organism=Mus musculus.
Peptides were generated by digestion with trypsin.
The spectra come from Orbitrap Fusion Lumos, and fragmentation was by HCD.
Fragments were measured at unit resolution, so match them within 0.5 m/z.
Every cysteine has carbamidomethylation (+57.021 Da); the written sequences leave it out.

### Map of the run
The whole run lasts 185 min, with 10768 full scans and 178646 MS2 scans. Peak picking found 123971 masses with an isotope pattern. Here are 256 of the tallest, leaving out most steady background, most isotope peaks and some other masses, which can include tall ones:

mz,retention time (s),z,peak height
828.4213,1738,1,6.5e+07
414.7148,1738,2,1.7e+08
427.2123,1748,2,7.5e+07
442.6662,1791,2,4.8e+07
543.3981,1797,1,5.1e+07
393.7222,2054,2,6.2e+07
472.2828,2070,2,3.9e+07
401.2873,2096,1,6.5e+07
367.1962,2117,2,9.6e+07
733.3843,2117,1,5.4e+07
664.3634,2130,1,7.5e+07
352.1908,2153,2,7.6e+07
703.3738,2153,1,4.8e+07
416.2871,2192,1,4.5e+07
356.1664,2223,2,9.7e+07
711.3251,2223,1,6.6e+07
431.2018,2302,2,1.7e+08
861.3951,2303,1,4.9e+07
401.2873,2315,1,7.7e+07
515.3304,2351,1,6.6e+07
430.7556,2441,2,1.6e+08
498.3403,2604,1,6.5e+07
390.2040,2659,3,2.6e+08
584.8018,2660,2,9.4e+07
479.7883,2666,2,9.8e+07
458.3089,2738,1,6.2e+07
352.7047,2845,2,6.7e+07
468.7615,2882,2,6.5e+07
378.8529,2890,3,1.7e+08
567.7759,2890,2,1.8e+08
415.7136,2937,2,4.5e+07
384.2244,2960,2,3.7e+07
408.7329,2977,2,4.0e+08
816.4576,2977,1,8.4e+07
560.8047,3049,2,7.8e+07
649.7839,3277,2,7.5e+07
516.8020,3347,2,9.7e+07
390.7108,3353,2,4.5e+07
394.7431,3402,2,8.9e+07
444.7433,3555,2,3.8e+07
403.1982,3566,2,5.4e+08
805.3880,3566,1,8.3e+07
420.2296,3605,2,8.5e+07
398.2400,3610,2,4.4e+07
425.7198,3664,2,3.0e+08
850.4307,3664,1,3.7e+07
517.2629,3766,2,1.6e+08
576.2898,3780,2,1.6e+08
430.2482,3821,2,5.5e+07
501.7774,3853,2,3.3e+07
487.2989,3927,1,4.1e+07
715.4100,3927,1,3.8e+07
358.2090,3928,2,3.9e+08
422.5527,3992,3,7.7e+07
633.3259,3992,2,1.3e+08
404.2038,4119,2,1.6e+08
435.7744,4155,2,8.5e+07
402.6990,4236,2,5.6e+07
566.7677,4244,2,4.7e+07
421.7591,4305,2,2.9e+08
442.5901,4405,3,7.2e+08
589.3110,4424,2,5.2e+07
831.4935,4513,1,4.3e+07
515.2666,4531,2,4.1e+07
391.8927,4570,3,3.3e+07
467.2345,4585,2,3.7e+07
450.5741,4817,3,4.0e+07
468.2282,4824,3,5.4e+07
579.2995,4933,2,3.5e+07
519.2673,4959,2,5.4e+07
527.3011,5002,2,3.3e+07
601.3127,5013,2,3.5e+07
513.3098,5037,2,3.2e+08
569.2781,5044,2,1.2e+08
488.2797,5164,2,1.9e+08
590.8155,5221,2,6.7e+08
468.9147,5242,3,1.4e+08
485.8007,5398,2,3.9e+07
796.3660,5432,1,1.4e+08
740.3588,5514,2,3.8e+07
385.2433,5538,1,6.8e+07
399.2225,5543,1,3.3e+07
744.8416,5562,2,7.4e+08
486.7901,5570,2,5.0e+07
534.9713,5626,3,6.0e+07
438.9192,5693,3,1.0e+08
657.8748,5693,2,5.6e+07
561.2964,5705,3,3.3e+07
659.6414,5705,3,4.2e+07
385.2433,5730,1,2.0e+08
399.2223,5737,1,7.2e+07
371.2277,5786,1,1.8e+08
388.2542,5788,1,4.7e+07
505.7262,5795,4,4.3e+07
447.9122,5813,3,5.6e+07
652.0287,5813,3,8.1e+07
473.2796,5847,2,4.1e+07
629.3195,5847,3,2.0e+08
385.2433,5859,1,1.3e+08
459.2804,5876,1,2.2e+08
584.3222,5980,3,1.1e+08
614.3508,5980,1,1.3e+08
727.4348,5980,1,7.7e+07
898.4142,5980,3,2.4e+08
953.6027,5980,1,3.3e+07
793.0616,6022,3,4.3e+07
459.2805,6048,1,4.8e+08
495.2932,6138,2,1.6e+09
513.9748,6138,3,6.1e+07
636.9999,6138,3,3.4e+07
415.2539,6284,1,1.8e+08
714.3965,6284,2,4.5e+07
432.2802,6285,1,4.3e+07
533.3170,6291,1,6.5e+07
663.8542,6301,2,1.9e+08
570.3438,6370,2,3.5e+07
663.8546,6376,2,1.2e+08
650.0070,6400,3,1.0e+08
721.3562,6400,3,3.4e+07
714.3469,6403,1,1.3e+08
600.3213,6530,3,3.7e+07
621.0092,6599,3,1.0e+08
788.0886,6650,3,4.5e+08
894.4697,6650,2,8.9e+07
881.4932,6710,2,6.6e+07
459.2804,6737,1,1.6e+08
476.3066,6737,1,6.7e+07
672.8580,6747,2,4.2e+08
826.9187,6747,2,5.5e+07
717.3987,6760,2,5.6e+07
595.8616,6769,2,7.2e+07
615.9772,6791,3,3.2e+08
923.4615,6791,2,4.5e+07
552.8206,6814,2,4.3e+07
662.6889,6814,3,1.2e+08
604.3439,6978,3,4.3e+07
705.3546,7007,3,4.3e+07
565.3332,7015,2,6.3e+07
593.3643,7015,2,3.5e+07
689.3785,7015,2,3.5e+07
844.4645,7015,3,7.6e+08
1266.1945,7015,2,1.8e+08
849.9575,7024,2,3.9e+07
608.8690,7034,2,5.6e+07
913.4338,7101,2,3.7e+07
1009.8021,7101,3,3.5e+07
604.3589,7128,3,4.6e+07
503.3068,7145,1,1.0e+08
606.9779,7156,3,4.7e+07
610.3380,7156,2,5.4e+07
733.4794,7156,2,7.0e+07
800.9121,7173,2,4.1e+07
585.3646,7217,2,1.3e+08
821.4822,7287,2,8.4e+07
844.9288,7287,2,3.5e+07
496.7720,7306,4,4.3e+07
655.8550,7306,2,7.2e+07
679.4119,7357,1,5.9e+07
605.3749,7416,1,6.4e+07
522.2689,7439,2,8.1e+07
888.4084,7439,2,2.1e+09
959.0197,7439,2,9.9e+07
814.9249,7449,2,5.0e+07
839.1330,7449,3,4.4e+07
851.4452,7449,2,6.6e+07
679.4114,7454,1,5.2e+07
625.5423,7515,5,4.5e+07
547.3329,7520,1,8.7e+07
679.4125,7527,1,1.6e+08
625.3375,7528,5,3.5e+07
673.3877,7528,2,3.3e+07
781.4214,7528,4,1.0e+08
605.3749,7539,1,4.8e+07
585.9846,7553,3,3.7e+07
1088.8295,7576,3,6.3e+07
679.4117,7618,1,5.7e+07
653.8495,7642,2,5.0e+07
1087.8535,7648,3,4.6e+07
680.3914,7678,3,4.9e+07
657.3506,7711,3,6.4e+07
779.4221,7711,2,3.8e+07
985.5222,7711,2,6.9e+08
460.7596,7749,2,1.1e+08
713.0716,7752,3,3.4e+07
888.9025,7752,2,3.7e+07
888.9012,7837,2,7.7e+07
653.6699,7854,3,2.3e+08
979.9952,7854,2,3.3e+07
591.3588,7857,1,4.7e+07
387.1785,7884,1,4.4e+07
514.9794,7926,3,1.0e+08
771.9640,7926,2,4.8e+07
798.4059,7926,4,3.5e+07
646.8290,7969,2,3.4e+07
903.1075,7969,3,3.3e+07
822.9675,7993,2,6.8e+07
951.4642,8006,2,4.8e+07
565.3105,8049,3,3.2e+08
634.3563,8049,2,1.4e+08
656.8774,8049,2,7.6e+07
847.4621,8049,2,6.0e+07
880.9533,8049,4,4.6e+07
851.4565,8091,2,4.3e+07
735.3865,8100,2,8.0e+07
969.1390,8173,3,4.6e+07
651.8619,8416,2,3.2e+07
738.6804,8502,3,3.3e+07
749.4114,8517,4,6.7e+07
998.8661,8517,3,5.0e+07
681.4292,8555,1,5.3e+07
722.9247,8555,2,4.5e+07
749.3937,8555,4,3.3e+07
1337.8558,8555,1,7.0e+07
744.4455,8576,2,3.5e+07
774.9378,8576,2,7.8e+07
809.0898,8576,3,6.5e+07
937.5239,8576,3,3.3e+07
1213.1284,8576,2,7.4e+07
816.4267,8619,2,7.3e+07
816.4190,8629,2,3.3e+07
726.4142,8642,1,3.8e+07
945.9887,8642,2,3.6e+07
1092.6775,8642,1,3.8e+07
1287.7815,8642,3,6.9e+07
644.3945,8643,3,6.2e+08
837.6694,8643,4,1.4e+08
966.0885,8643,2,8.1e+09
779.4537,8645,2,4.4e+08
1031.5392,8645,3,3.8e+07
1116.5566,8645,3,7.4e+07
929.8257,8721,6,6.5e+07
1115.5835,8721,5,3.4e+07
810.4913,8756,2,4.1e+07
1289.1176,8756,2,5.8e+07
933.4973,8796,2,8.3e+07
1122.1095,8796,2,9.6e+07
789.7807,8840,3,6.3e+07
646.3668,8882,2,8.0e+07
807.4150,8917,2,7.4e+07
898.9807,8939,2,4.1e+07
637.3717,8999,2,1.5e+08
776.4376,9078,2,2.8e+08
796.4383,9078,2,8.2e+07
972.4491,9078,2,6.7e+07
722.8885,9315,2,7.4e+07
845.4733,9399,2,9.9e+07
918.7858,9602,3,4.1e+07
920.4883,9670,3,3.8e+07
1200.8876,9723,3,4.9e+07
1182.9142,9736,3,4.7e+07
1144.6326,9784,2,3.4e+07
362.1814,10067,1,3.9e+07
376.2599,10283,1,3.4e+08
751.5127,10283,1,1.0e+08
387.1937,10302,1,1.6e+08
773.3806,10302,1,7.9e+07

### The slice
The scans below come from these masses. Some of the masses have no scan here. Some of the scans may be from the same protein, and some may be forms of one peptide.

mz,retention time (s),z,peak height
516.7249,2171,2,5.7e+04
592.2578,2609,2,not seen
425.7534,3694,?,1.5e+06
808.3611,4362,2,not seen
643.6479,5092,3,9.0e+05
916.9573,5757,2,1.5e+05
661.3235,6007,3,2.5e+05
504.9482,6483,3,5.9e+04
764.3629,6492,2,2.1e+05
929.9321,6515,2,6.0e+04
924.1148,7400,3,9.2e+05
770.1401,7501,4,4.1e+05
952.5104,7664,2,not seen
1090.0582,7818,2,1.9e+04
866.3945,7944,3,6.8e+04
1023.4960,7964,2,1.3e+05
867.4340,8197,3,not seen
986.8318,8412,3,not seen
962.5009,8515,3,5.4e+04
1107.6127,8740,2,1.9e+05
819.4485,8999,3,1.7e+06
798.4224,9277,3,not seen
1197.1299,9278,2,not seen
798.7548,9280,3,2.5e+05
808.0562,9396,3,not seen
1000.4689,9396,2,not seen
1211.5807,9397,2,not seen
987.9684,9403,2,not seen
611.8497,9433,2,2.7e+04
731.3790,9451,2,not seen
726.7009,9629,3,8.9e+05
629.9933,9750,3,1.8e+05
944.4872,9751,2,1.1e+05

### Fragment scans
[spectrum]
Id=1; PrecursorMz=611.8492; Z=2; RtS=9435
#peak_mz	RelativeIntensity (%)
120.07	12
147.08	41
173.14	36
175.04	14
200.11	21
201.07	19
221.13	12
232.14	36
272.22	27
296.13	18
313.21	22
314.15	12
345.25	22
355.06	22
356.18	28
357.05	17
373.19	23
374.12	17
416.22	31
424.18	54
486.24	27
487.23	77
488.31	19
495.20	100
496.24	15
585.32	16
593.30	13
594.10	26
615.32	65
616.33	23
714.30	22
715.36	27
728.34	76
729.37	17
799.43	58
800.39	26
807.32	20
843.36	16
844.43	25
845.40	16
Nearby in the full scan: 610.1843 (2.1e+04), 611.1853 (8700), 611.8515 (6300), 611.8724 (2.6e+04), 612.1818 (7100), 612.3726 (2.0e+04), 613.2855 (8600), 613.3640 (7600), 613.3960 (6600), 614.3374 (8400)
Labelled peaks: {"y1 +R": 175.04, "y2 +G": 232.14, "y3 +L": 345.25, "y4 +A": 416.22, "y5 +A": 487.23, "y6 +Q": 615.32, "y7 +L": 728.34, "y8 +A": 799.43, "b3 +[-17.0265]-QLA": 296.13, "b4 +Q": 424.18, "b5 +A": 495.20, "b8 +LQA": 807.32, "y5 M+1": 488.31, "b5 M+1": 496.24, "y6 M+1": 616.33, "y7 M+1": 729.37, "y8 M+1": 800.39}
Possible sequences:
1. [-17.0265]-QLAQALQAALGR (prob. 99%)
From: DNA-directed RNA polymerase, mitochondrial (Polrmt, Q8BKF1)

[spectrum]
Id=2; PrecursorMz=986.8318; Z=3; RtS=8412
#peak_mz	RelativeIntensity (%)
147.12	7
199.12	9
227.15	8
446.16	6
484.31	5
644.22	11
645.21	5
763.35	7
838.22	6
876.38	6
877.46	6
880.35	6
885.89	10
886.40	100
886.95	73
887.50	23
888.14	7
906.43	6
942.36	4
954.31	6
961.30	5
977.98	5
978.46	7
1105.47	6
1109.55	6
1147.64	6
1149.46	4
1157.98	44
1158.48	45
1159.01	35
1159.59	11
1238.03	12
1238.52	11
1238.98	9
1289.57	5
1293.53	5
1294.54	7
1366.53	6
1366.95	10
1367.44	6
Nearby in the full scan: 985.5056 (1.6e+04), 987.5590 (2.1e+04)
Labelled peaks: {"y6": 763.35, "y7 +L": 876.38, "y9 +TQ": 1105.47, "y11 +AL": 1289.57, "y20++": 1109.55, "y21++ +P": 1158.48, "y22++ +C": 1238.03, "y24++ +EQ": 1366.95, "b2 +LL": 227.15, "b4 +EQ": 484.31, "b18++": 978.46, "a2": 199.12, "b5 or b11++": 644.22}
Possible sequences:
1. LLEQCPPAQLHGPLDALTQLGNCAWR (prob. 90%)
From: DNA-directed RNA polymerase, mitochondrial (Polrmt, Q8BKF1)

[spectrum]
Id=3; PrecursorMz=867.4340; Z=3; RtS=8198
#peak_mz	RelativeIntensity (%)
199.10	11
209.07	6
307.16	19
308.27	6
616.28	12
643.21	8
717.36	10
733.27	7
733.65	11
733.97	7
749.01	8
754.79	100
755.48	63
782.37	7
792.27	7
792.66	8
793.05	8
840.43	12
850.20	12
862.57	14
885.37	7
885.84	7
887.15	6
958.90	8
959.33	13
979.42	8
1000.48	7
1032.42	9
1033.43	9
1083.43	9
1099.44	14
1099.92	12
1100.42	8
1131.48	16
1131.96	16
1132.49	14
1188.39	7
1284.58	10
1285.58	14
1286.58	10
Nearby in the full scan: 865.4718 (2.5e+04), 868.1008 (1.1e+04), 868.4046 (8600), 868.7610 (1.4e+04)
Labelled peaks: {"y2 +CK": 307.16, "y5 +PLV": 616.28, "y6 +T": 717.36, "y8 +EI": 959.33, "y11 +PLD": 1284.58, "y11++": 643.21, "y15++": 885.37, "y16++ +F": 958.90, "y19++ +PTM[+15.9949]": 1131.48, "y20+++ +L": 792.27, "b15++": 885.84, "b2-H2O": 209.07, "a2": 199.10, "b13-H2O++ or y19+++": 754.79, "y17++ or b18-H2O++": 1032.42}
Possible sequences:
1. EPLPTM[+15.9949]FSM[+15.9949]LHPLDEITPLVCK (prob. 90%)
From: Anaphase-promoting complex subunit 1 (Anapc1, P53995)

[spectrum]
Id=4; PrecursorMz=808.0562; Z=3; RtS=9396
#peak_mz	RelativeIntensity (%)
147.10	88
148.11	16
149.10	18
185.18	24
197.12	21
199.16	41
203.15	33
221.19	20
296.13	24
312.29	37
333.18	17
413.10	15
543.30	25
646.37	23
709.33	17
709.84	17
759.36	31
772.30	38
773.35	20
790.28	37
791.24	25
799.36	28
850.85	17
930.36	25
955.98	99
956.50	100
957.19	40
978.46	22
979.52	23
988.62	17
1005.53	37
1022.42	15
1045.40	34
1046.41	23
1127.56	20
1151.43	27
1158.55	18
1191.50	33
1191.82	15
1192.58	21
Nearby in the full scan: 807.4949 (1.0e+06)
Labelled peaks: {"y3 +TGR": 333.18, "y5 +PL": 543.30, "y7 +DN": 772.30, "y9 +SA": 930.36, "y10 +D": 1045.40, "y11 +L": 1158.55, "b2 +LA": 185.18, "b9": 1022.42, "b10 +E": 1151.43, "b14++": 790.28, "y7 M+1": 773.35, "y10 M+1": 1046.41}
Possible sequences:
1. LAFADEVM[+15.9949]EEILDSADNPLTGR (prob. 90%)
From: DNA-directed RNA polymerase, mitochondrial (Polrmt, Q8BKF1)

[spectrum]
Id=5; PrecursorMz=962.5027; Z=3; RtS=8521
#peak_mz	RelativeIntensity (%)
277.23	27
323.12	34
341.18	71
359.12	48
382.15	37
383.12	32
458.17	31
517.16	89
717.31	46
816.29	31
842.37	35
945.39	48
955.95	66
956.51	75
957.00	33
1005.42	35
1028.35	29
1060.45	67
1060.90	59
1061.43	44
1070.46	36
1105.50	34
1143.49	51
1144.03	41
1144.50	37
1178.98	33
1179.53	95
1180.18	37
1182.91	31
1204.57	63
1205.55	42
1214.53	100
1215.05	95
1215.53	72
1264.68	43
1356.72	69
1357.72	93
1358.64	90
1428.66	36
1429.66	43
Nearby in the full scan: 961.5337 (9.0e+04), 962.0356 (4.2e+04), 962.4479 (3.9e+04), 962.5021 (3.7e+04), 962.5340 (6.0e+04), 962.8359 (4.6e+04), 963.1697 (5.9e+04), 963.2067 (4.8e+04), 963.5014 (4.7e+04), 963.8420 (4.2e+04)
Labelled peaks: {"y5": 517.16, "y7 +SL": 717.31, "y8 +V": 816.29, "y12": 1204.57, "y16++": 842.37, "y19++ +GGI": 955.95, "y20++ +V": 1005.42, "y21++ +E": 1070.46, "y22++ +M[+15.9949]": 1143.49, "y23++ +A": 1179.53, "y24++ +A": 1214.53, "b3 +ETQ": 359.12, "b4 +V": 458.17, "y12 M+1": 1205.55}
Possible sequences:
1. ETQVAAM[+15.9949]EVGGITQHIGAFLVSLPSGEK (prob. 90%)
From: Translation initiation factor IF-2, mitochondrial (Mtif2, Q91YJ5)

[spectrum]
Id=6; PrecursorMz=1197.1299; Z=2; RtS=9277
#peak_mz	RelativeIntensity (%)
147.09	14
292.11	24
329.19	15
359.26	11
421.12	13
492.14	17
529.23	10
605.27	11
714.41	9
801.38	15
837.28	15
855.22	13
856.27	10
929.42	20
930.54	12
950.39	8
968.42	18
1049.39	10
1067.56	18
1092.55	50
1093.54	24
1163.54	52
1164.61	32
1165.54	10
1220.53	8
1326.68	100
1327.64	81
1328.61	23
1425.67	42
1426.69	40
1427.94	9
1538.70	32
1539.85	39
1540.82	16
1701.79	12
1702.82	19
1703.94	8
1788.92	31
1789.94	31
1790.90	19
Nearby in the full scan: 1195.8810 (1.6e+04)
Labelled peaks: {"y1 +K": 147.09, "y3 +LV": 359.26, "y5 +GL": 529.23, "y7 +NA": 714.41, "y8 +S": 801.38, "y9 +Q": 929.42, "y10 +Y": 1092.55, "y11 +A": 1163.54, "y12 +Y": 1326.68, "y13 +V": 1425.67, "y14 +L": 1538.70, "y15 +Y": 1701.79, "y16 +S": 1788.92, "b2 +YQ": 292.11, "b3 +E": 421.12, "b4 +A": 492.14, "b5 +L": 605.27, "b7 +SY": 855.22, "b8 +L": 968.42, "b9 +V": 1067.56, "b7-H2O": 837.28, "b8-H2O": 950.39, "b9-H2O": 1049.39, "y9 M+1": 930.54, "y10 M+1": 1093.54, "y11 M+1": 1164.61, "y12 M+1": 1327.64, "y13 M+1": 1426.69, "y16 M+1": 1789.94}
Possible sequences:
1. YQEALSYLVYAYQSNAGLLVK (prob. 90%)
From: Ubiquitin carboxyl-terminal hydrolase 28 (Usp28, Q5I043)

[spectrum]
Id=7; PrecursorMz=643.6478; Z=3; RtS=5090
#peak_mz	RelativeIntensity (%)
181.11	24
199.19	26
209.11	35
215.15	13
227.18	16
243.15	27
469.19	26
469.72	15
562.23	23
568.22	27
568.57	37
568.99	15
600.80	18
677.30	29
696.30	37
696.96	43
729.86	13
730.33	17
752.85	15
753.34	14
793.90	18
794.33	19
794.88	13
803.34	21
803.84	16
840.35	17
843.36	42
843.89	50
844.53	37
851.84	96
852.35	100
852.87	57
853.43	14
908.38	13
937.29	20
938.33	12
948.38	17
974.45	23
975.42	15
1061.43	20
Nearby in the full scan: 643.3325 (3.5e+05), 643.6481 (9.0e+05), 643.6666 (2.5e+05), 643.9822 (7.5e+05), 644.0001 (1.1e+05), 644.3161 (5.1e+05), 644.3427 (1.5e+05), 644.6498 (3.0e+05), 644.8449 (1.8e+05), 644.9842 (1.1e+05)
Labelled peaks: {"y4": 562.23, "y5 +D": 677.30, "y6 +Y": 840.35, "y7 +P": 937.29, "y7++": 469.19, "y11++": 696.30, "y12++ +I": 752.85, "y13++ +T": 803.34, "y14++ +P": 852.35, "y14+++": 568.57, "y15+++ +P": 600.80, "b2 +EP": 227.18, "y13-H2O++": 794.33, "b2-H2O": 209.11, "b9-H2O": 974.45, "a2": 199.19, "y7 M+1": 938.33, "b9-H2O M+1": 975.42}
Possible sequences:
1. EPPTIRPNSPYDLCNR (prob. 99%)
From: Ubiquitin carboxyl-terminal hydrolase 28 (Usp28, Q5I043)

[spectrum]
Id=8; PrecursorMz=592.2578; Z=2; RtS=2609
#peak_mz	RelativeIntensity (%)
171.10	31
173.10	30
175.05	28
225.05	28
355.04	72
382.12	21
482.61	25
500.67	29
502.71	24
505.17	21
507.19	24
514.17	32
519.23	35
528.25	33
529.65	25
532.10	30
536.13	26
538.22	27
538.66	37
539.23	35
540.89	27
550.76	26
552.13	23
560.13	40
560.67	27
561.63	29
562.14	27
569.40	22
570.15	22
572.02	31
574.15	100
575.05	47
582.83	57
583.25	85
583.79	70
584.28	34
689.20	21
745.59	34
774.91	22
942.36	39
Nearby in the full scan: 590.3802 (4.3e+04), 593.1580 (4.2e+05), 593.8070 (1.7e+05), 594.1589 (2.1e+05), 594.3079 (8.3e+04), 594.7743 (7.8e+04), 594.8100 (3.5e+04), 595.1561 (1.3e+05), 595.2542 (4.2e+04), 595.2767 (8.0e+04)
Labelled peaks: {"y9": 942.36, "y10++ +A": 507.19, "b2 +LG": 171.10, "b6-H2O": 528.25, "precursor-H2O++": 583.25}
Possible sequences:
1. LGAGCSSM[+15.9949]AEGK (prob. 90%)
From: Elongator complex protein 4 (Elp4, Q9ER73)

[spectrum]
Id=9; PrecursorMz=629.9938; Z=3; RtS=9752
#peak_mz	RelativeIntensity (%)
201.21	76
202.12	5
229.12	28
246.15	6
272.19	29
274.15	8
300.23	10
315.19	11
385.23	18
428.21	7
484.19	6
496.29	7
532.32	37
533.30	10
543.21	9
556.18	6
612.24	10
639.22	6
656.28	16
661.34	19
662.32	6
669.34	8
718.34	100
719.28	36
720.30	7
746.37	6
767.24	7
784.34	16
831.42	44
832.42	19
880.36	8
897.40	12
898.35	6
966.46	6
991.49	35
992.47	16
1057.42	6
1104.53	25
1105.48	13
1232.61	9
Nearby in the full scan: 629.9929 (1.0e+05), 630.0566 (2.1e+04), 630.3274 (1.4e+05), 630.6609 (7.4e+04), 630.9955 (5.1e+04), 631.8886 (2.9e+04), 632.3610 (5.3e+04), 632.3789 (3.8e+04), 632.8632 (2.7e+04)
Labelled peaks: {"y2 +PR": 272.19, "y3 +L": 385.23, "y4 +F": 532.32, "y5 +E": 661.34, "y6 +G": 718.34, "y7 +L": 831.42, "y8 +C": 991.49, "y8++": 496.29, "y9 +L": 1104.53, "y10 +Q": 1232.61, "b2 +DI": 229.12, "b3 +A": 300.23, "b5 +EN": 543.21, "b6 +L": 656.28, "b7 +Q": 784.34, "b8 +L": 897.40, "b9 +C": 1057.42, "b6-NH3": 639.22, "b7-NH3": 767.24, "b8-NH3": 880.36, "a2": 201.21, "y4 M+1": 533.30, "y5 M+1": 662.32, "y6 M+1": 719.28, "y7 M+1": 832.42, "b8 M+1": 898.35, "y8 M+1": 992.47, "y9 M+1": 1105.48}
Possible sequences:
1. DIAENLQLCLGEFLPR (prob. 99%)
From: Ubiquitin carboxyl-terminal hydrolase 28 (Usp28, Q5I043)

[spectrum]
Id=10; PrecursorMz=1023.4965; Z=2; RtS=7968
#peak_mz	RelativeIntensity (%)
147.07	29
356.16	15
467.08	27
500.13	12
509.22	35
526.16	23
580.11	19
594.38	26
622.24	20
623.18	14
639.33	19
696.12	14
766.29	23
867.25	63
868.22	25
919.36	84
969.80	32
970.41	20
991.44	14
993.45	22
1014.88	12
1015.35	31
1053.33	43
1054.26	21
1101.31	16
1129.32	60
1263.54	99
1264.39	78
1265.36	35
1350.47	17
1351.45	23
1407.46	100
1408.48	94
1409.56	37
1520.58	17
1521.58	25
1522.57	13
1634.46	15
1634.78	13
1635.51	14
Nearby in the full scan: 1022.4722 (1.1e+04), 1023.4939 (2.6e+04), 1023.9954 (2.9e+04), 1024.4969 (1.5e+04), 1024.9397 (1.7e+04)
Labelled peaks: {"y1 +K": 147.07, "y3 +CC": 467.08, "y4 +I": 580.11, "y7 +GDD": 867.25, "y8 +W": 1053.33, "y10 +PL": 1263.54, "y11 +S": 1350.47, "y12 +G": 1407.46, "y13 +L": 1520.58, "y14 +N": 1634.46, "b5": 526.16, "b6 +L": 639.33, "b10": 993.45, "b5-NH3": 509.22, "b6-NH3": 622.24, "b8-NH3": 766.29, "precursor-NH3++": 1015.35, "y7 M+1": 868.22, "y8 M+1": 1054.26, "y10 M+1": 1264.39, "y12 M+1": 1408.48}
Possible sequences:
1. IGIQNLGSPLWGDDICCK (prob. 99%)
From: Elongator complex protein 4 (Elp4, Q9ER73)

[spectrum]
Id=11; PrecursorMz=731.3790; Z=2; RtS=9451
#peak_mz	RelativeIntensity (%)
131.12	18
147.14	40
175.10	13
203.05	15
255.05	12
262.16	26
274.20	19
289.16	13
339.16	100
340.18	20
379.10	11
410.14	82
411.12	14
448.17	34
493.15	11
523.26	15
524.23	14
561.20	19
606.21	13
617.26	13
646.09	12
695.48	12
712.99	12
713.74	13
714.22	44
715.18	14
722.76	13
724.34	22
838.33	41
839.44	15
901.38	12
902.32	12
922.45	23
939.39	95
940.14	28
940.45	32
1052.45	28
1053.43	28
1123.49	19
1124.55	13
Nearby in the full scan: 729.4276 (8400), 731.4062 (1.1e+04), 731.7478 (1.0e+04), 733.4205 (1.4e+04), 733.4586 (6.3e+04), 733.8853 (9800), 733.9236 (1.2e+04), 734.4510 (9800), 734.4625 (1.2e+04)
Labelled peaks: {"y1 +R": 175.10, "y2 +S": 262.16, "y3 +W": 448.17, "y4 +L": 561.20, "y5 +Y": 724.34, "y6 +N": 838.33, "y7 +T": 939.39, "y8 +L": 1052.45, "y9 +A": 1123.49, "b3 +[-17.0265]-QVQ": 339.16, "b4 +A": 410.14, "b5 +L": 523.26, "b8 +TNY": 901.38, "y7-NH3": 922.45, "y10-H2O++": 617.26, "b6-H2O": 606.21, "b4 M+1": 411.12, "y6 M+1": 839.44, "y9 M+1": 1124.55}
Possible sequences:
1. [-17.0265]-QVQALTNYLWSR (prob. 99%)
From: Ribosome assembly protein METTL17, mitochondrial (Mettl17, Q3U2U7)

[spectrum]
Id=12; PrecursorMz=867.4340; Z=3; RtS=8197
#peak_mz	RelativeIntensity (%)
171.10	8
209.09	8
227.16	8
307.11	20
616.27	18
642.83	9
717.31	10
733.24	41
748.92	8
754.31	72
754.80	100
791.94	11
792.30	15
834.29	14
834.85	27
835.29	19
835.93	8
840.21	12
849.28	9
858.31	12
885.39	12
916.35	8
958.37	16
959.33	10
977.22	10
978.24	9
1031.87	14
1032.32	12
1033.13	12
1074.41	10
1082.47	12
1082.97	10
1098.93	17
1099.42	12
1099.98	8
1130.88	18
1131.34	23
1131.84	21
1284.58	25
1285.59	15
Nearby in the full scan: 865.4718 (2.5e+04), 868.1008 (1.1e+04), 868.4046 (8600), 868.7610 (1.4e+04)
Same precursor as scan 3 and at about the same time. The peaks in common include that scan's y2, y5, y6, y11, y11++, y15++, y19++ and y20+++.
Labelled peaks: {"y2 +CK": 307.11, "y5 +PLV": 616.27, "y6 +T": 717.31, "y9 +DEI": 1074.41, "y11 +PL": 1284.58, "y11++": 642.83, "y15++": 885.39, "y16++ +F": 958.37, "y17++ +M[+15.9949]": 1031.87, "y18++ +T": 1082.47, "y19++ +P": 1131.34, "y19+++": 754.31, "y20+++ +L": 792.30, "b2 +EP": 227.16, "y19-NH3+++": 748.92, "b2-H2O": 209.09, "y11 M+1": 1285.59}
Possible sequences:
1. EPLPTM[+15.9949]FSM[+15.9949]LHPLDEITPLVCK (prob. 99%)
From: Anaphase-promoting complex subunit 1 (Anapc1, P53995)

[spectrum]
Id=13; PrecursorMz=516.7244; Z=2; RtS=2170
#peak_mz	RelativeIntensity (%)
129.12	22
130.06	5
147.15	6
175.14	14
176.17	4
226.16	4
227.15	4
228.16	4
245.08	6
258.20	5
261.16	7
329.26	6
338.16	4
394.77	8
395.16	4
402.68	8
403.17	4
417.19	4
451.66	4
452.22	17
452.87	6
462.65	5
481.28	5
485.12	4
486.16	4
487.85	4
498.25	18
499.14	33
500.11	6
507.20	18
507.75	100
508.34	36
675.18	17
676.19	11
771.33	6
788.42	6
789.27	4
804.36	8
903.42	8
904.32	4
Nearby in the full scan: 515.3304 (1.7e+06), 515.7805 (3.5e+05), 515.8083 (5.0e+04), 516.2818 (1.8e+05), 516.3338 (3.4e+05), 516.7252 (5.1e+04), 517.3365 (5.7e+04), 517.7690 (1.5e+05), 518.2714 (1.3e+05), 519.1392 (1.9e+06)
Labelled peaks: {"y1 +K": 147.15, "y5++": 258.20, "y6 +C": 675.18, "y6++": 338.16, "y7 +L": 788.42, "y7++": 394.77, "y8 +D": 903.42, "y8++": 452.22, "b2 +ED": 245.08, "y1-H2O": 129.12, "y5-NH3": 498.25, "y7-NH3": 771.33, "b2-H2O": 227.15, "precursor-H2O++": 507.75, "y8 M+1": 904.32}
Possible sequences:
1. EDLCSHSGK (prob. 99%)
From: Ras GTPase-activating protein 2 (Rasa2, P58069)

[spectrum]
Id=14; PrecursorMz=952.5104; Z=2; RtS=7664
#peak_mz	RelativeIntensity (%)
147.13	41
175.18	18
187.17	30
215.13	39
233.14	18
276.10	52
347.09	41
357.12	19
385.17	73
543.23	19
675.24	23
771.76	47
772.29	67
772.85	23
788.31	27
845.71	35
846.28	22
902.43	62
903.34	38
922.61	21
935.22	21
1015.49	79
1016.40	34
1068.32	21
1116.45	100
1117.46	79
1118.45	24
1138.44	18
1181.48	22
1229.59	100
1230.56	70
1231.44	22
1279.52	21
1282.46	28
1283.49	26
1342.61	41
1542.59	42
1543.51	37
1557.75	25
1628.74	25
Labelled peaks: {"y1 +R": 175.18, "y3 +PL": 385.17, "y8": 902.43, "y9 +L": 1015.49, "y10 +T": 1116.45, "y11 +L": 1229.59, "y12 +L": 1342.61, "y14 +SQ": 1557.75, "y15 +A": 1628.74, "b2 +FQ": 276.10, "b3 +A": 347.09, "b6 +SQL": 675.24, "y7 or b7": 788.31, "y8 M+1": 903.34, "y9 M+1": 1016.40, "y10 M+1": 1117.46, "y11 M+1": 1230.56}
Possible sequences:
1. FQASQLLTLNCGSVPLR (prob. 99%)
From: Leucine-rich repeat and WD repeat-containing protein 1 (LRWD1, Q8BUI3)

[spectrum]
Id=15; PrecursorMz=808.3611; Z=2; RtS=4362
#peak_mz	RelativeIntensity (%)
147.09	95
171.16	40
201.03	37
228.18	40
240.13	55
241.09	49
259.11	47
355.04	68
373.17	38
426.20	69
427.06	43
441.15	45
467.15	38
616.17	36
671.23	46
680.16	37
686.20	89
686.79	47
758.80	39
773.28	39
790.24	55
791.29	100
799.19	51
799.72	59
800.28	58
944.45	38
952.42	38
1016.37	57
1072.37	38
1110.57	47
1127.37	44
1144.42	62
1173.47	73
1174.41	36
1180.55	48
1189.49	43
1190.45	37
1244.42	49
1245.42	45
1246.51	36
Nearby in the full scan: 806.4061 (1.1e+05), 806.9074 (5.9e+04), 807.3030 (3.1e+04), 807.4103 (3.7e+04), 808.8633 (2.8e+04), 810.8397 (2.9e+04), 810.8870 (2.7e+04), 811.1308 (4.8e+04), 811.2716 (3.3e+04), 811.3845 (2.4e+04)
Labelled peaks: {"y1 +K": 147.09, "y3 +M[+15.9949]M[+15.9949]": 441.15, "y5 +TE": 671.23, "y7 +CL": 944.45, "y8 +Q": 1072.37, "y9 +T": 1173.47, "y10 +A": 1244.42, "b3 +GNS": 259.11, "b5-NH3": 426.20, "precursor-H2O++": 799.72, "y9 M+1": 1174.41, "y10 M+1": 1245.42}
Possible sequences:
1. GNSLATQCLTEM[+15.9949]M[+15.9949]K (prob. 99%)
From: Ras GTPase-activating protein 2 (Rasa2, P58069)

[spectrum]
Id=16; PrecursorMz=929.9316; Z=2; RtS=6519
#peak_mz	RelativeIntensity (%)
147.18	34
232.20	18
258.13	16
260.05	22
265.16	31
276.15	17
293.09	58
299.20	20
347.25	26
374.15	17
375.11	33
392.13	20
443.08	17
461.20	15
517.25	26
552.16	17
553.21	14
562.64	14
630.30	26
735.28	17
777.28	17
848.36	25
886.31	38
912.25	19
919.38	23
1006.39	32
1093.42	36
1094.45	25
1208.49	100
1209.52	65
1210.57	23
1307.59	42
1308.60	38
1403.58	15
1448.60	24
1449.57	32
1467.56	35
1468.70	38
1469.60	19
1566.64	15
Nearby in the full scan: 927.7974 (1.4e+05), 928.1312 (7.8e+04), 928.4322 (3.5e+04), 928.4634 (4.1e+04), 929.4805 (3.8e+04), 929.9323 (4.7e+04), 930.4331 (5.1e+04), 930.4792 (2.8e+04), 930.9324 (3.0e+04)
Labelled peaks: {"y1 +K": 147.18, "y2 +E": 276.15, "y3 +A": 347.25, "y5 +GL": 517.25, "y6 +L": 630.30, "y7 +M[+15.9949]": 777.28, "y8 +A": 848.36, "y9 +A": 919.38, "y10 +S": 1006.39, "y11 +S": 1093.42, "y12 +D": 1208.49, "y13 +V": 1307.59, "y14 +C": 1467.56, "y15 +V": 1566.64, "b2 +EY": 293.09, "b3 +V": 392.13, "b4 +C": 552.16, "y2-H2O": 258.13, "y4-NH3": 443.08, "b3-H2O": 374.15, "a2": 265.16, "y11 M+1": 1094.45, "y12 M+1": 1209.52, "y13 M+1": 1308.60, "y14 M+1": 1468.70}
Possible sequences:
1. EYVCVDSSAAM[+15.9949]LGLAEK (prob. 99%)
From: Ribosome assembly protein METTL17, mitochondrial (Mettl17, Q3U2U7)

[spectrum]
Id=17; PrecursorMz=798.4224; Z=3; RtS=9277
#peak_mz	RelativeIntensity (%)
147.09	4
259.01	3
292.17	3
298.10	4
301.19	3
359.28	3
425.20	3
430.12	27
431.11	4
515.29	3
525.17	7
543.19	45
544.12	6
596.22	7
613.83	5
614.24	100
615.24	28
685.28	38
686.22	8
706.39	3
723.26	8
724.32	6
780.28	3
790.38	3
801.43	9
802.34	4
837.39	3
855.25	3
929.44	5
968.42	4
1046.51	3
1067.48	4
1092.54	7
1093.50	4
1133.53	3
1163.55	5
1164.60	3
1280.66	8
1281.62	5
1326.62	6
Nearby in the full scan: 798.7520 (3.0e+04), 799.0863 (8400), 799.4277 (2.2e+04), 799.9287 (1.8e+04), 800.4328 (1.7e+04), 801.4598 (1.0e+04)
The same neutral mass as scan 6, at another charge and at about the same time. The peaks in common include scan 6's b9, y1, y3, y8, y9, y10, y11 and y12.
Labelled peaks: {"y1 +K": 147.09, "y3 +LV": 359.28, "y8": 801.43, "y9 +Q": 929.44, "y10 +Y": 1092.54, "y11 +A": 1163.55, "y12 +Y": 1326.62, "b2 +YQ": 292.17, "b7": 855.25, "b8 +L": 968.42, "b9 +V": 1067.48, "b7-H2O": 837.39, "y8 M+1": 802.34, "y10 M+1": 1093.50, "y11 M+1": 1164.60}
Possible sequences:
1. YQEALSYLVYAYQSNAGLLVK (prob. 90%)
From: Ubiquitin carboxyl-terminal hydrolase 28 (Usp28, Q5I043)

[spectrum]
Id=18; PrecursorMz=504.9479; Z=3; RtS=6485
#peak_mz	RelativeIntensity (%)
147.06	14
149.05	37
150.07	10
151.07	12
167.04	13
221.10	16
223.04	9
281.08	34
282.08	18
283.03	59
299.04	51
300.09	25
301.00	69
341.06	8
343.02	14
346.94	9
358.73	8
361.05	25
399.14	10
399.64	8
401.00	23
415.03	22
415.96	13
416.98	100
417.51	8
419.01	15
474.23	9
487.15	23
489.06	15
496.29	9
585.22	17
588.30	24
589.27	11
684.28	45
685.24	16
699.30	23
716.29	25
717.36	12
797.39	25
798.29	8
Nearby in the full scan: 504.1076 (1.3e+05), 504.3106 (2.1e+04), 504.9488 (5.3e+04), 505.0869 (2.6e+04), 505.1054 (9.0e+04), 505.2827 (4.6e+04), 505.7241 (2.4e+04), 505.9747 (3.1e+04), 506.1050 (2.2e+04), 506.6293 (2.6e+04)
Labelled peaks: {"y2 +WR": 361.05, "y3 +L": 474.23, "y4 +N": 588.30, "y5 +Q": 716.29, "y5++": 358.73, "y6++ +I": 415.03, "b5": 585.22, "b6 +V": 684.28, "b7 +I": 797.39, "b7++": 399.14, "y5-NH3": 699.30, "y4 M+1": 589.27, "b6 M+1": 685.24, "y5 M+1": 717.36, "b7 M+1": 798.29}
Possible sequences:
1. ADRIEVIQNLWR (prob. 99%)
From: Ribosome assembly protein METTL17, mitochondrial (Mettl17, Q3U2U7)

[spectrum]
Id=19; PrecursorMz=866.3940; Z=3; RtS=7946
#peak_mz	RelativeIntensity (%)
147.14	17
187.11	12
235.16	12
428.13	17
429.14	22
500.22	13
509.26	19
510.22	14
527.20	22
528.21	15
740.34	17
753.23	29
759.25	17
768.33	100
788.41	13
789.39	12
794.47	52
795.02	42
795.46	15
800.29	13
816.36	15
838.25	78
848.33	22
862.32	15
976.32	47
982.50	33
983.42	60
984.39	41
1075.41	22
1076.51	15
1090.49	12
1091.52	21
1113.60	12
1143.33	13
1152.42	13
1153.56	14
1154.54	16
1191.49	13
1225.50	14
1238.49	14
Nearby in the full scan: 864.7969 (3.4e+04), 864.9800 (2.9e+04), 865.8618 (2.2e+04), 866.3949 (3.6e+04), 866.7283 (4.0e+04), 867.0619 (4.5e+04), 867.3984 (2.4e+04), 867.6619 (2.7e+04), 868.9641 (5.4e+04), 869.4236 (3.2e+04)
Labelled peaks: {"y4": 500.22, "y7 +DNS": 816.36, "y8 +C": 976.32, "y9 +V": 1075.41, "y10 +Y": 1238.49, "y12++ +LQ": 740.34, "y14++ +PM[+15.9949]": 862.32, "b2 +YA": 235.16, "b4 +EY": 527.20, "b4-H2O": 509.26, "b19-H2O++": 1153.56, "a6": 759.25, "a9": 1090.49, "y9 M+1": 1076.51}
Possible sequences:
1. YAEYFISPM[+15.9949]LQYVCDNSPEVR (prob. 90%)
From: Importin-5 (Ipo5, Q8BKC5)

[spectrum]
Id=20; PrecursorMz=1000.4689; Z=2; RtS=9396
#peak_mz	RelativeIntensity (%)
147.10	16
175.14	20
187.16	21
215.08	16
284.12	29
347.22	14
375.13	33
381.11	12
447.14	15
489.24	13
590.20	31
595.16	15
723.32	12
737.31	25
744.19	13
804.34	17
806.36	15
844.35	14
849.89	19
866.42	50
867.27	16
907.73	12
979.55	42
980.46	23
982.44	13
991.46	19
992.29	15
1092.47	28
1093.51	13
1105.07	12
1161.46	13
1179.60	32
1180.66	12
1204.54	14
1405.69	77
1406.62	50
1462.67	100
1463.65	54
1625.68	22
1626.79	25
Labelled peaks: {"y1 +R": 175.14, "y3 +QW": 489.24, "y4 +T": 590.20, "y5 +F": 737.31, "y6 +E": 866.42, "y7 +I": 979.55, "y8 +L": 1092.47, "y9 +S": 1179.60, "y11 +PE": 1405.69, "y12 +G": 1462.67, "y13 +Y": 1625.68, "b2 +DV": 215.08, "b3 +C": 375.13, "b5 +YG": 595.16, "a2": 187.16, "a3": 347.22, "y13-H2O++ or b7-NH3": 804.34, "precursor-H2O++": 991.46, "y6 M+1": 867.27, "y7 M+1": 980.46, "y8 M+1": 1093.51, "y9 M+1": 1180.66, "y11 M+1": 1406.62, "y12 M+1": 1463.65, "y13 M+1": 1626.79}
Possible sequences:
1. DVCYGPESLIEFTQWR (prob. 99%)
From: Leucine-rich repeat and WD repeat-containing protein 1 (LRWD1, Q8BUI3)

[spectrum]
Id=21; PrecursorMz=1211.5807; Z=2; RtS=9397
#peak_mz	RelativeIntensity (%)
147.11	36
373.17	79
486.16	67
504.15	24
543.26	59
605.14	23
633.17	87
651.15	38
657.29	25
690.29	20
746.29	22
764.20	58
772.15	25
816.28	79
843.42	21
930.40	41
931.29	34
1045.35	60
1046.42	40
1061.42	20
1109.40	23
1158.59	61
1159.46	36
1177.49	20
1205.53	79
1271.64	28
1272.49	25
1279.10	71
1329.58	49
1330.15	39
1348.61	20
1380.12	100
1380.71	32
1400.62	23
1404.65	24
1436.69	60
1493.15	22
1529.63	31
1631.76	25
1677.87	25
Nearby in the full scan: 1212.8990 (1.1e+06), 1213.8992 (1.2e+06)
The same neutral mass as scan 4, in a different charge state and at about the same time. Recurring here: that scan's y5, y7, y9, y10 and y11.
Labelled peaks: {"y5": 543.26, "y6 +N": 657.29, "y7 +D": 772.15, "y8 +A": 843.42, "y9 +S": 930.40, "y10 +D": 1045.35, "y11 +L": 1158.59, "y12 +I": 1271.64, "y13 +E": 1400.62, "y14 +E": 1529.63, "b7": 746.29, "y10 M+1": 1046.42, "y11 M+1": 1159.46, "y12 M+1": 1272.49}
Possible sequences:
1. LAFADEVM[+15.9949]EEILDSADNPLTGR (prob. 99%)
From: DNA-directed RNA polymerase, mitochondrial (Polrmt, Q8BKF1)

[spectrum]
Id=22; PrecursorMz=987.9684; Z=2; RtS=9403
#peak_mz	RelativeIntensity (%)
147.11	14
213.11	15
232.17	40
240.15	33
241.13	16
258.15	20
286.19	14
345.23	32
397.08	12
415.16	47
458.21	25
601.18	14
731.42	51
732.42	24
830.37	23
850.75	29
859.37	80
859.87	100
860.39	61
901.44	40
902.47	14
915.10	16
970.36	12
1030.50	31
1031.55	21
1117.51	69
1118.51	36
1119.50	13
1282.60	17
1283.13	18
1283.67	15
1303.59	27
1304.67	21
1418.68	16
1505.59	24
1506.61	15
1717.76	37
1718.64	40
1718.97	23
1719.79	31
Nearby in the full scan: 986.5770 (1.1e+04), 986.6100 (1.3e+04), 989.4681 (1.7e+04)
Labelled peaks: {"y2 +GR": 232.17, "y3 +I": 345.23, "y4 +L": 458.21, "y6 +CL": 731.42, "y7 +V": 830.37, "y8 +A": 901.44, "y9 +E": 1030.50, "y10 +S": 1117.51, "y11 +W": 1303.59, "y12 +D": 1418.68, "y13 +S": 1505.59, "y15 +PD": 1717.76, "y15++": 859.87, "b2 +EQ": 258.15, "b2-H2O": 240.15, "y6 M+1": 732.42, "y8 M+1": 902.47, "y9 M+1": 1031.55, "y10 M+1": 1118.51, "y11 M+1": 1304.67, "y13 M+1": 1506.61, "y15 M+1": 1718.64}
Possible sequences:
1. EQPDSDWSEAVCLLIGR (prob. 99%)
From: Anaphase-promoting complex subunit 1 (Anapc1, P53995)

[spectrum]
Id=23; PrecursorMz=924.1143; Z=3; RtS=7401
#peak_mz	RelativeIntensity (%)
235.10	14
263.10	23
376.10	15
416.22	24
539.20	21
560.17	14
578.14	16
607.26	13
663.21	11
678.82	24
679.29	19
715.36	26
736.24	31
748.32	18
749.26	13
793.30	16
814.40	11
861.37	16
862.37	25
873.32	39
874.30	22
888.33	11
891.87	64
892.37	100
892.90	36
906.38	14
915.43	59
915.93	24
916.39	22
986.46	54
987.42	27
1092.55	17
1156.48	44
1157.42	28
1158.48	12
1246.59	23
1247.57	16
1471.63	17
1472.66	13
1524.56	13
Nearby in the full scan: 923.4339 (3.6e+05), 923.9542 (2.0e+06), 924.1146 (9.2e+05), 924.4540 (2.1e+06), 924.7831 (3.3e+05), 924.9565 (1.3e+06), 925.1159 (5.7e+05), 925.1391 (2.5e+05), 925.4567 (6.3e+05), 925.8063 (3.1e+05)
Labelled peaks: {"y4": 416.22, "y7 +SLV": 715.36, "y8 +V": 814.40, "y9 +T": 915.43, "y10 +A": 986.46, "y12 +PY": 1246.59, "b5": 539.20, "b8 +PLI": 862.37, "b14": 1524.56, "y17-H2O++": 888.33, "y10 M+1": 987.42, "y12 M+1": 1247.57}
Possible sequences:
1. ACHGLPLIN[+0.9840]GQSCDPYATVSLVGPSR (prob. 75%)
2. ACHGLPLINGQ[+0.9840]SCDPYATVSLVGPSR (prob. 5%)
From: Ras GTPase-activating protein 2 (Rasa2, P58069), if the peptide is right

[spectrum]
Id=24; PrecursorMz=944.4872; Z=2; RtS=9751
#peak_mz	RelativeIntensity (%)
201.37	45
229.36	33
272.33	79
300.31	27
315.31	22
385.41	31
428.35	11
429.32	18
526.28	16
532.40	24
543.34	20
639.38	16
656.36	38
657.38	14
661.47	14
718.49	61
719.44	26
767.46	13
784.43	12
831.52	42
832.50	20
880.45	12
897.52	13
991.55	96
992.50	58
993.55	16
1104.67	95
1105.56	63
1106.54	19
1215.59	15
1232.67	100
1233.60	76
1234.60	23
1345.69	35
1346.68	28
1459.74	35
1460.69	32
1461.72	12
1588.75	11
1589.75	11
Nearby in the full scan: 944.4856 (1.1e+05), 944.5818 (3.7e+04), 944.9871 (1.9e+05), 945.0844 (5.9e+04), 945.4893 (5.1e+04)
Same neutral mass as scan 9, in a different charge state and at about the same time. Recurring here: that scan's y3, y4, y5, y6, y7, y8, y9 and y10.
Labelled peaks: {"y3 +LPR": 385.41, "y4 +F": 532.40, "y5 +E": 661.47, "y6 +G": 718.49, "y7 +L": 831.52, "y8 +C": 991.55, "y9 +L": 1104.67, "y10 +Q": 1232.67, "y11 +L": 1345.69, "y12 +N": 1459.74, "y13 +E": 1588.75, "b2 +DI": 229.36, "b3 +A": 300.31, "b4 +E": 429.32, "b5 +N": 543.34, "b6 +L": 656.36, "b7 +Q": 784.43, "b8 +L": 897.52, "b5-NH3": 526.28, "b6-NH3": 639.38, "b7-NH3": 767.46, "b8-NH3": 880.45, "a2": 201.37, "y2 or a3": 272.33, "b6 M+1": 657.38, "y6 M+1": 719.44, "y7 M+1": 832.50, "y8 M+1": 992.50, "y9 M+1": 1105.56, "y10 M+1": 1233.60, "y11 M+1": 1346.68, "y12 M+1": 1460.69, "y13 M+1": 1589.75}
Possible sequences:
1. DIAENLQLCLGEFLPR (prob. 99%)
From: Ubiquitin carboxyl-terminal hydrolase 28 (Usp28, Q5I043)

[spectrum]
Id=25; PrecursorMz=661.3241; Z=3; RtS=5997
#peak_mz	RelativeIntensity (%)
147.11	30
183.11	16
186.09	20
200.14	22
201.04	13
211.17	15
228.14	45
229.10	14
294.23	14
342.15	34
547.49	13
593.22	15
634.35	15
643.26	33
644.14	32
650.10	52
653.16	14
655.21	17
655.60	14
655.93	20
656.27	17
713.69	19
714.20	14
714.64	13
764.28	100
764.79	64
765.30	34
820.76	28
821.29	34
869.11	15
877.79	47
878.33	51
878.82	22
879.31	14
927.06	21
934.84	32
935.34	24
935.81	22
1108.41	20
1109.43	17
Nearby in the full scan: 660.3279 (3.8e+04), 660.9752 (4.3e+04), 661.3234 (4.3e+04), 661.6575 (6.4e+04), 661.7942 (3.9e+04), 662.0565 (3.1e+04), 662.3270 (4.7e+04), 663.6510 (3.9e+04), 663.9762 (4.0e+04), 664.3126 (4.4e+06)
Labelled peaks: {"y1 +K": 147.11, "y2 +F": 294.23, "y3++ +A": 183.11, "y5 +DL": 593.22, "y12++": 713.69, "y13++ +T": 764.28, "y14++ +L": 821.29, "y15++ +N": 878.33, "y16++ +N": 934.84, "b2 +LN": 228.14, "b3 +N": 342.15, "y15-H2O++": 869.11, "b2-NH3": 211.17, "a2": 200.14, "precursor-H2O+++": 655.60}
Possible sequences:
1. LNNLTCDESDVKDLAFK (prob. 99%)
From: Elongator complex protein 4 (Elp4, Q9ER73)

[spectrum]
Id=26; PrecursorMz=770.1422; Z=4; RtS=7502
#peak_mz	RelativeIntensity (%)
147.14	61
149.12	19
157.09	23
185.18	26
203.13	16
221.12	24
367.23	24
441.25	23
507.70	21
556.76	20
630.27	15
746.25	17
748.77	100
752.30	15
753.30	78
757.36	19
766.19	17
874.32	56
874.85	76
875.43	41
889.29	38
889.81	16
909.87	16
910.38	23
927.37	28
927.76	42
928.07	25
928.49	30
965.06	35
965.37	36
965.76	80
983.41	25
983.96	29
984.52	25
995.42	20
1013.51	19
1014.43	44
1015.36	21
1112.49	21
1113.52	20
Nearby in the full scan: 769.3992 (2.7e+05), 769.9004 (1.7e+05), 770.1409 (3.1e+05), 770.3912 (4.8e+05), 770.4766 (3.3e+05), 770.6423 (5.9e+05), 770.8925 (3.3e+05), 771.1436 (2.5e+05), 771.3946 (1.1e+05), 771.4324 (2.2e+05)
Labelled peaks: {"y1 +K": 147.14, "y7": 757.36, "y9 +PC": 1014.43, "y13++": 746.25, "y15++ +PC": 874.85, "y16++ +A": 910.38, "y17++ +F": 983.96, "y23+++": 889.29, "y24+++ +D": 927.76, "y25+++ +L": 965.37, "b2 +SP": 185.18, "b9": 1013.51, "b10 +V": 1112.49, "b10++": 556.76, "b11++ +F": 630.27, "b9-H2O": 995.42, "a2": 157.09, "y9++ or b9++": 507.70, "y9 M+1": 1015.36}
Possible sequences:
1. SPLDLRPSFVFAPCPHELPCPQLNASK (prob. 90%)
From: Ribosome assembly protein METTL17, mitochondrial (Mettl17, Q3U2U7)

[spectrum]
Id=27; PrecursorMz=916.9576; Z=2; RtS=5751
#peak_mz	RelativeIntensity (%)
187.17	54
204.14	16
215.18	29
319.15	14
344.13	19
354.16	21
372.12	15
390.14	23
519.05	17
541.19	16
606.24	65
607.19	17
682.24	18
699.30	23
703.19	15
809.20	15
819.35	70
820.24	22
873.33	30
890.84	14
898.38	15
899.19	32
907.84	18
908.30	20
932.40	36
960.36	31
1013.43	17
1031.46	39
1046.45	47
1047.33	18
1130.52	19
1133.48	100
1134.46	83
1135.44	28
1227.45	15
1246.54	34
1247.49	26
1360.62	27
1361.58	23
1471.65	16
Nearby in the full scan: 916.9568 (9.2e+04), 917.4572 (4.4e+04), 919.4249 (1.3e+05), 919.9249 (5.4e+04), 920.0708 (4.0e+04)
Labelled peaks: {"y2 +GK": 204.14, "y3 +D": 319.15, "y4 +A": 390.14, "y5 +E": 519.05, "y6 +S": 606.24, "y8 +NV": 819.35, "y9 +I": 932.40, "y10 +N": 1046.45, "y11 +S": 1133.48, "y12 +L": 1246.54, "y13 +N": 1360.62, "y15++ +EQ": 809.20, "b2 +TI": 215.18, "b3 +E": 344.13, "b6 +QNL": 699.30, "b9 +SNI": 1013.43, "y4-H2O": 372.12, "y14-NH3": 1471.65, "b6-NH3": 682.24, "a2": 187.17, "y6 M+1": 607.19, "y8 M+1": 820.24, "y10 M+1": 1047.33, "y11 M+1": 1134.46, "y12 M+1": 1247.49, "y13 M+1": 1361.58}
Possible sequences:
1. TIEQNLSNINVSEADGK as its M+1 isotope (prob. 90%)
From: Condensin complex subunit 2 (Ncaph, Q8C156)

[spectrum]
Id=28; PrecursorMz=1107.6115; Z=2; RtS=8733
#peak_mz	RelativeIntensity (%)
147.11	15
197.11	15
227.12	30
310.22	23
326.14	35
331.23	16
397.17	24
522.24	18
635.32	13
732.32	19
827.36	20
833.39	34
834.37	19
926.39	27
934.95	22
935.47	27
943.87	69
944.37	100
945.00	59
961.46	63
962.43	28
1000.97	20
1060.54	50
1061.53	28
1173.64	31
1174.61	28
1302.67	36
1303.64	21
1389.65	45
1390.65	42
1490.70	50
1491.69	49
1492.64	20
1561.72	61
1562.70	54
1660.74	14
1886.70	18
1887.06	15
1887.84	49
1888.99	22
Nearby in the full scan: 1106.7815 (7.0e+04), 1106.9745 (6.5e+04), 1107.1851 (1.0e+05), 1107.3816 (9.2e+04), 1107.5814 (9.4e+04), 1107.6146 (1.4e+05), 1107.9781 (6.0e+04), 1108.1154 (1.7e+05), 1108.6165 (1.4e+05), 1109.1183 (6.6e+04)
Labelled peaks: {"y1 +K": 147.11, "y3 +AI": 331.23, "y6 +CLQ": 732.32, "y7 +T": 833.39, "y8 +Q": 961.46, "y9 +V": 1060.54, "y10 +L": 1173.64, "y11 +E": 1302.67, "y12 +S": 1389.65, "y13 +T": 1490.70, "y14 +A": 1561.72, "y15 +V": 1660.74, "y17 +PE": 1887.06, "y17++": 943.87, "y18++ +I": 1000.97, "y17-H2O++": 934.95, "b2-H2O": 197.11, "b3-H2O": 310.22, "b6-H2O": 635.32, "a4": 397.17, "y7 M+1": 834.37, "y8 M+1": 962.43, "y9 M+1": 1061.53, "y10 M+1": 1174.61, "y11 M+1": 1303.64, "y12 M+1": 1390.65, "y13 M+1": 1491.69, "y14 M+1": 1562.70}
Possible sequences:
1. ITIPEVATSELVQTCLQAIK (prob. 99%)
From: Anaphase-promoting complex subunit 1 (Anapc1, P53995)

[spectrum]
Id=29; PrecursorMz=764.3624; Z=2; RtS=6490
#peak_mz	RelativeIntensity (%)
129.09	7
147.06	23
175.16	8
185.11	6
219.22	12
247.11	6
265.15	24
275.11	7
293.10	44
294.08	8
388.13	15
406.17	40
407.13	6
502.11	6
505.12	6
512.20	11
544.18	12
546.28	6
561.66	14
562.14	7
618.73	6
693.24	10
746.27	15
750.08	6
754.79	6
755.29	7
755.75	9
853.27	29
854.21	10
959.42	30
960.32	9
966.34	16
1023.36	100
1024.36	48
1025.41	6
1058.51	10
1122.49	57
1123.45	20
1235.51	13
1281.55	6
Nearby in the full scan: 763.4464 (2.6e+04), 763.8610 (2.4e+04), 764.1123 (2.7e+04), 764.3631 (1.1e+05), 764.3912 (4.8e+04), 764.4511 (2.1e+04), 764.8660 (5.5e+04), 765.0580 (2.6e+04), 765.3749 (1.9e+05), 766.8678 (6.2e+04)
Labelled peaks: {"y1 +R": 175.16, "y4 +EIE": 546.28, "y5 +M[+15.9949]": 693.24, "y6 +C": 853.27, "y7 +L": 966.34, "y8 +G": 1023.36, "y8++": 512.20, "y9 +V": 1122.49, "y9++": 561.66, "y10 +I": 1235.51, "y10++": 618.73, "b2 +EY": 293.10, "b3 +I": 406.17, "b4 +V": 505.12, "b5 +G": 562.14, "b2-H2O": 275.11, "b3-H2O": 388.13, "b5-H2O": 544.18, "a2": 265.15, "precursor-H2O++": 755.29, "b3 M+1": 407.13, "y6 M+1": 854.21, "y8 M+1": 1024.36, "y9 M+1": 1123.45}
Possible sequences:
1. EYIVGLCM[+15.9949]EIER (prob. 99%)
From: Coatomer subunit alpha (Copa, Q8CIE6)

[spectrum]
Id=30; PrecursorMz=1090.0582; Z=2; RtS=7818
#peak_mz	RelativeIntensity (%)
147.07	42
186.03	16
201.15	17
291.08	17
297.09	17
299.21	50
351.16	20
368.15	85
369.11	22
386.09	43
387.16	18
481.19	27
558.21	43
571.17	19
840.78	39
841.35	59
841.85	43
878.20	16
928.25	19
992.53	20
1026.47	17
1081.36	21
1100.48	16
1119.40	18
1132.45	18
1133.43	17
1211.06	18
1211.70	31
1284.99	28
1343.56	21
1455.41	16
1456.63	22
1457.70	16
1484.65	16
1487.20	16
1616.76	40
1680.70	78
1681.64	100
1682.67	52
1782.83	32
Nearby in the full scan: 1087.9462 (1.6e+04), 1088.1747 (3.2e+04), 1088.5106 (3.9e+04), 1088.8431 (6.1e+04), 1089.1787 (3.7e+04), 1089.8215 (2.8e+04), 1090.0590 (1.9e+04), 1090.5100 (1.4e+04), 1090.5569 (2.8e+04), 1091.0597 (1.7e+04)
Labelled peaks: {"y1 +K": 147.07, "y3 +M[+15.9949]G": 351.16, "y8": 928.25, "y10 +AT": 1100.48, "y13 +LNQ": 1455.41, "y15 +PQ": 1680.70, "y15++": 841.35, "b2 +NA": 186.03, "b3 +I": 299.21, "b4 +S": 386.09, "b15": 1616.76, "b4-H2O": 368.15, "b5-H2O": 481.19, "b11-H2O": 1132.45, "precursor-H2O++": 1081.36, "y15 M+1": 1681.64}
Possible sequences:
1. NAISLPQLNQATYDSLVM[+15.9949]GK (prob. 99%)
From: Cdc42 effector protein 1 (Cdc42ep1, Q91W92)

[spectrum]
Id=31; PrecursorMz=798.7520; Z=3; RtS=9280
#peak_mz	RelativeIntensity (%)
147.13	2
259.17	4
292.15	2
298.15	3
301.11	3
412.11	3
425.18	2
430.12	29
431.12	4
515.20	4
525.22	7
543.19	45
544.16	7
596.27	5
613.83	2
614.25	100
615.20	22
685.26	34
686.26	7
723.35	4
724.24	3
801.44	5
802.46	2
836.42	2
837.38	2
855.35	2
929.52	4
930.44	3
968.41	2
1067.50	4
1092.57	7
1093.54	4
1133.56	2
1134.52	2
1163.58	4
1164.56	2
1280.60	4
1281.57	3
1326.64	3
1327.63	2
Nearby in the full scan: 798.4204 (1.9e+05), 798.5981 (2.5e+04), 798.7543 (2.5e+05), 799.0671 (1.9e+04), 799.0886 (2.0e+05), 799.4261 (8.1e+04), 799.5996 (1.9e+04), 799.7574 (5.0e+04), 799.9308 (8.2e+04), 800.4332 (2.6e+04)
Labelled peaks: {"y1 +K": 147.13, "y8": 801.44, "y9 +Q": 929.52, "y10 +Y": 1092.57, "y11 +A": 1163.58, "y12 +Y": 1326.64, "b2 +YQ": 292.15, "b7": 855.35, "b8 +L": 968.41, "b9 +V": 1067.50, "b7-H2O": 837.38, "y8 M+1": 802.46, "y9 M+1": 930.44, "y10 M+1": 1093.54, "y11 M+1": 1164.56, "y12 M+1": 1327.63}
Possible sequences:
1. YQEALSYLVYAYQSNAGLLVK as its M+1 isotope (prob. 90%)
From: Ubiquitin carboxyl-terminal hydrolase 28 (Usp28, Q5I043)

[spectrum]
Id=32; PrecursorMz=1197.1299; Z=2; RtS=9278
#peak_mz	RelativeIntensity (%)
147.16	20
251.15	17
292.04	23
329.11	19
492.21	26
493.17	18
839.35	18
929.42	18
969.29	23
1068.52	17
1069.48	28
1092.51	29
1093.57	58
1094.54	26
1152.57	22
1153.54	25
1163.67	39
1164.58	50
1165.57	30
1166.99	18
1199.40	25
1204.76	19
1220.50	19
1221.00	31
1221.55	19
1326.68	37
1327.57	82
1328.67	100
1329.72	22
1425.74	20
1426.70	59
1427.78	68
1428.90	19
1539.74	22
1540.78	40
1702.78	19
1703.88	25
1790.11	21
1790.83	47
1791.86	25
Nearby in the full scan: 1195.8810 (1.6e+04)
Same precursor as scan 6 and at about the same time. The peaks in common include that scan's b2, b4, y1, y9, y10, y11, y12 and y13.
Labelled peaks: {"y1 +K": 147.16, "y9": 929.42, "y10 +Y": 1092.51, "y11 +A": 1163.67, "y12 +Y": 1326.68, "y13 +V": 1425.74, "b2 +YQ": 292.04, "b4 +EA": 492.21}
Possible sequences:
1. YQEALSYLVYAYQSNAGLLVK (prob. 90%)
From: Ubiquitin carboxyl-terminal hydrolase 28 (Usp28, Q5I043)

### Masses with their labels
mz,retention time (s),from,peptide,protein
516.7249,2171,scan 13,EDLCSHSGK,Rasa2
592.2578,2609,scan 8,LGAGCSSM[+15.9949]AEGK,Elp4
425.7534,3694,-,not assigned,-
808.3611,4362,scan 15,GNSLATQCLTEM[+15.9949]M[+15.9949]K,Rasa2
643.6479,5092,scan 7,EPPTIRPNSPYDLCNR,Usp28
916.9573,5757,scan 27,TIEQNLSNINVSEADGK as its M+1 isotope,Ncaph
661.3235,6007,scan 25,LNNLTCDESDVKDLAFK,Elp4
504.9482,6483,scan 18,ADRIEVIQNLWR,Mettl17
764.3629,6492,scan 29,EYIVGLCM[+15.9949]EIER,Copa
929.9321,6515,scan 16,EYVCVDSSAAM[+15.9949]LGLAEK,Mettl17
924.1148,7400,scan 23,ACHGLPLIN[+0.9840]GQSCDPYATVSLVGPSR (uncertain),"Rasa2, if the peptide is right"
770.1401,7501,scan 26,SPLDLRPSFVFAPCPHELPCPQLNASK,Mettl17
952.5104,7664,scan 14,FQASQLLTLNCGSVPLR,LRWD1
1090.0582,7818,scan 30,NAISLPQLNQATYDSLVM[+15.9949]GK,Cdc42ep1
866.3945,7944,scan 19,YAEYFISPM[+15.9949]LQYVCDNSPEVR,Ipo5
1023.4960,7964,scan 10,IGIQNLGSPLWGDDICCK,Elp4
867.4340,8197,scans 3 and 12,EPLPTM[+15.9949]FSM[+15.9949]LHPLDEITPLVCK,Anapc1
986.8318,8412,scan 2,LLEQCPPAQLHGPLDALTQLGNCAWR,Polrmt
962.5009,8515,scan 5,ETQVAAM[+15.9949]EVGGITQHIGAFLVSLPSGEK,Mtif2
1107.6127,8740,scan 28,ITIPEVATSELVQTCLQAIK,Anapc1
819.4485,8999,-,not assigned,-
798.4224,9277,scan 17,YQEALSYLVYAYQSNAGLLVK,Usp28
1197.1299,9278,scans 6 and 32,YQEALSYLVYAYQSNAGLLVK,Usp28
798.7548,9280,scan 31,YQEALSYLVYAYQSNAGLLVK as its M+1 isotope,Usp28
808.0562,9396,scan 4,LAFADEVM[+15.9949]EEILDSADNPLTGR,Polrmt
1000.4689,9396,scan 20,DVCYGPESLIEFTQWR,LRWD1
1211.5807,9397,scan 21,LAFADEVM[+15.9949]EEILDSADNPLTGR,Polrmt
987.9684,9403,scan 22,EQPDSDWSEAVCLLIGR,Anapc1
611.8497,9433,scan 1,[-17.0265]-QLAQALQAALGR,Polrmt
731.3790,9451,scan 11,[-17.0265]-QVQALTNYLWSR,Mettl17
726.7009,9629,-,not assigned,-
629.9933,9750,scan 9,DIAENLQLCLGEFLPR,Usp28
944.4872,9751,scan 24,DIAENLQLCLGEFLPR,Usp28

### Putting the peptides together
- Scans 1, 2, 4 and 21: 3 peptides of DNA-directed RNA polymerase, mitochondrial (Polrmt, Q8BKF1). These scans cover residues 159-170, 654-679 and 832-853 of its 1207 residues.
- Scans 3, 12, 22 and 28: 3 peptides of Anaphase-promoting complex subunit 1 (Anapc1, P53995). These scans cover residues 205-226, 607-626 and 964-980 of its 1944 residues.
- Scans 6, 7, 9, 17, 24, 31 and 32: 3 peptides of Ubiquitin carboxyl-terminal hydrolase 28 (Usp28, Q5I043). These scans cover residues 888-908, 991-1006 and 1019-1034 of its 1051 residues.
- Scans 8, 10 and 25: 3 peptides of Elongator complex protein 4 (Elp4, Q9ER73). These scans cover residues 253-270, 354-370 and 406-417 of its 422 residues.
- Scans 11, 16, 18 and 26: 4 peptides of Ribosome assembly protein METTL17, mitochondrial (Mettl17, Q3U2U7). These scans cover residues 87-98, 214-230, 276-287 and 321-347 of its 461 residues.
- Scans 13 and 15: 2 peptides of Ras GTPase-activating protein 2 (Rasa2, P58069). These scans cover residues 125-133 and 397-410 of its 847 residues. Scan 23 may belong here too.
- Scans 14 and 20: 2 peptides of Leucine-rich repeat and WD repeat-containing protein 1 (LRWD1, Q8BUI3). These scans cover residues 176-191 and 433-449 of its 648 residues.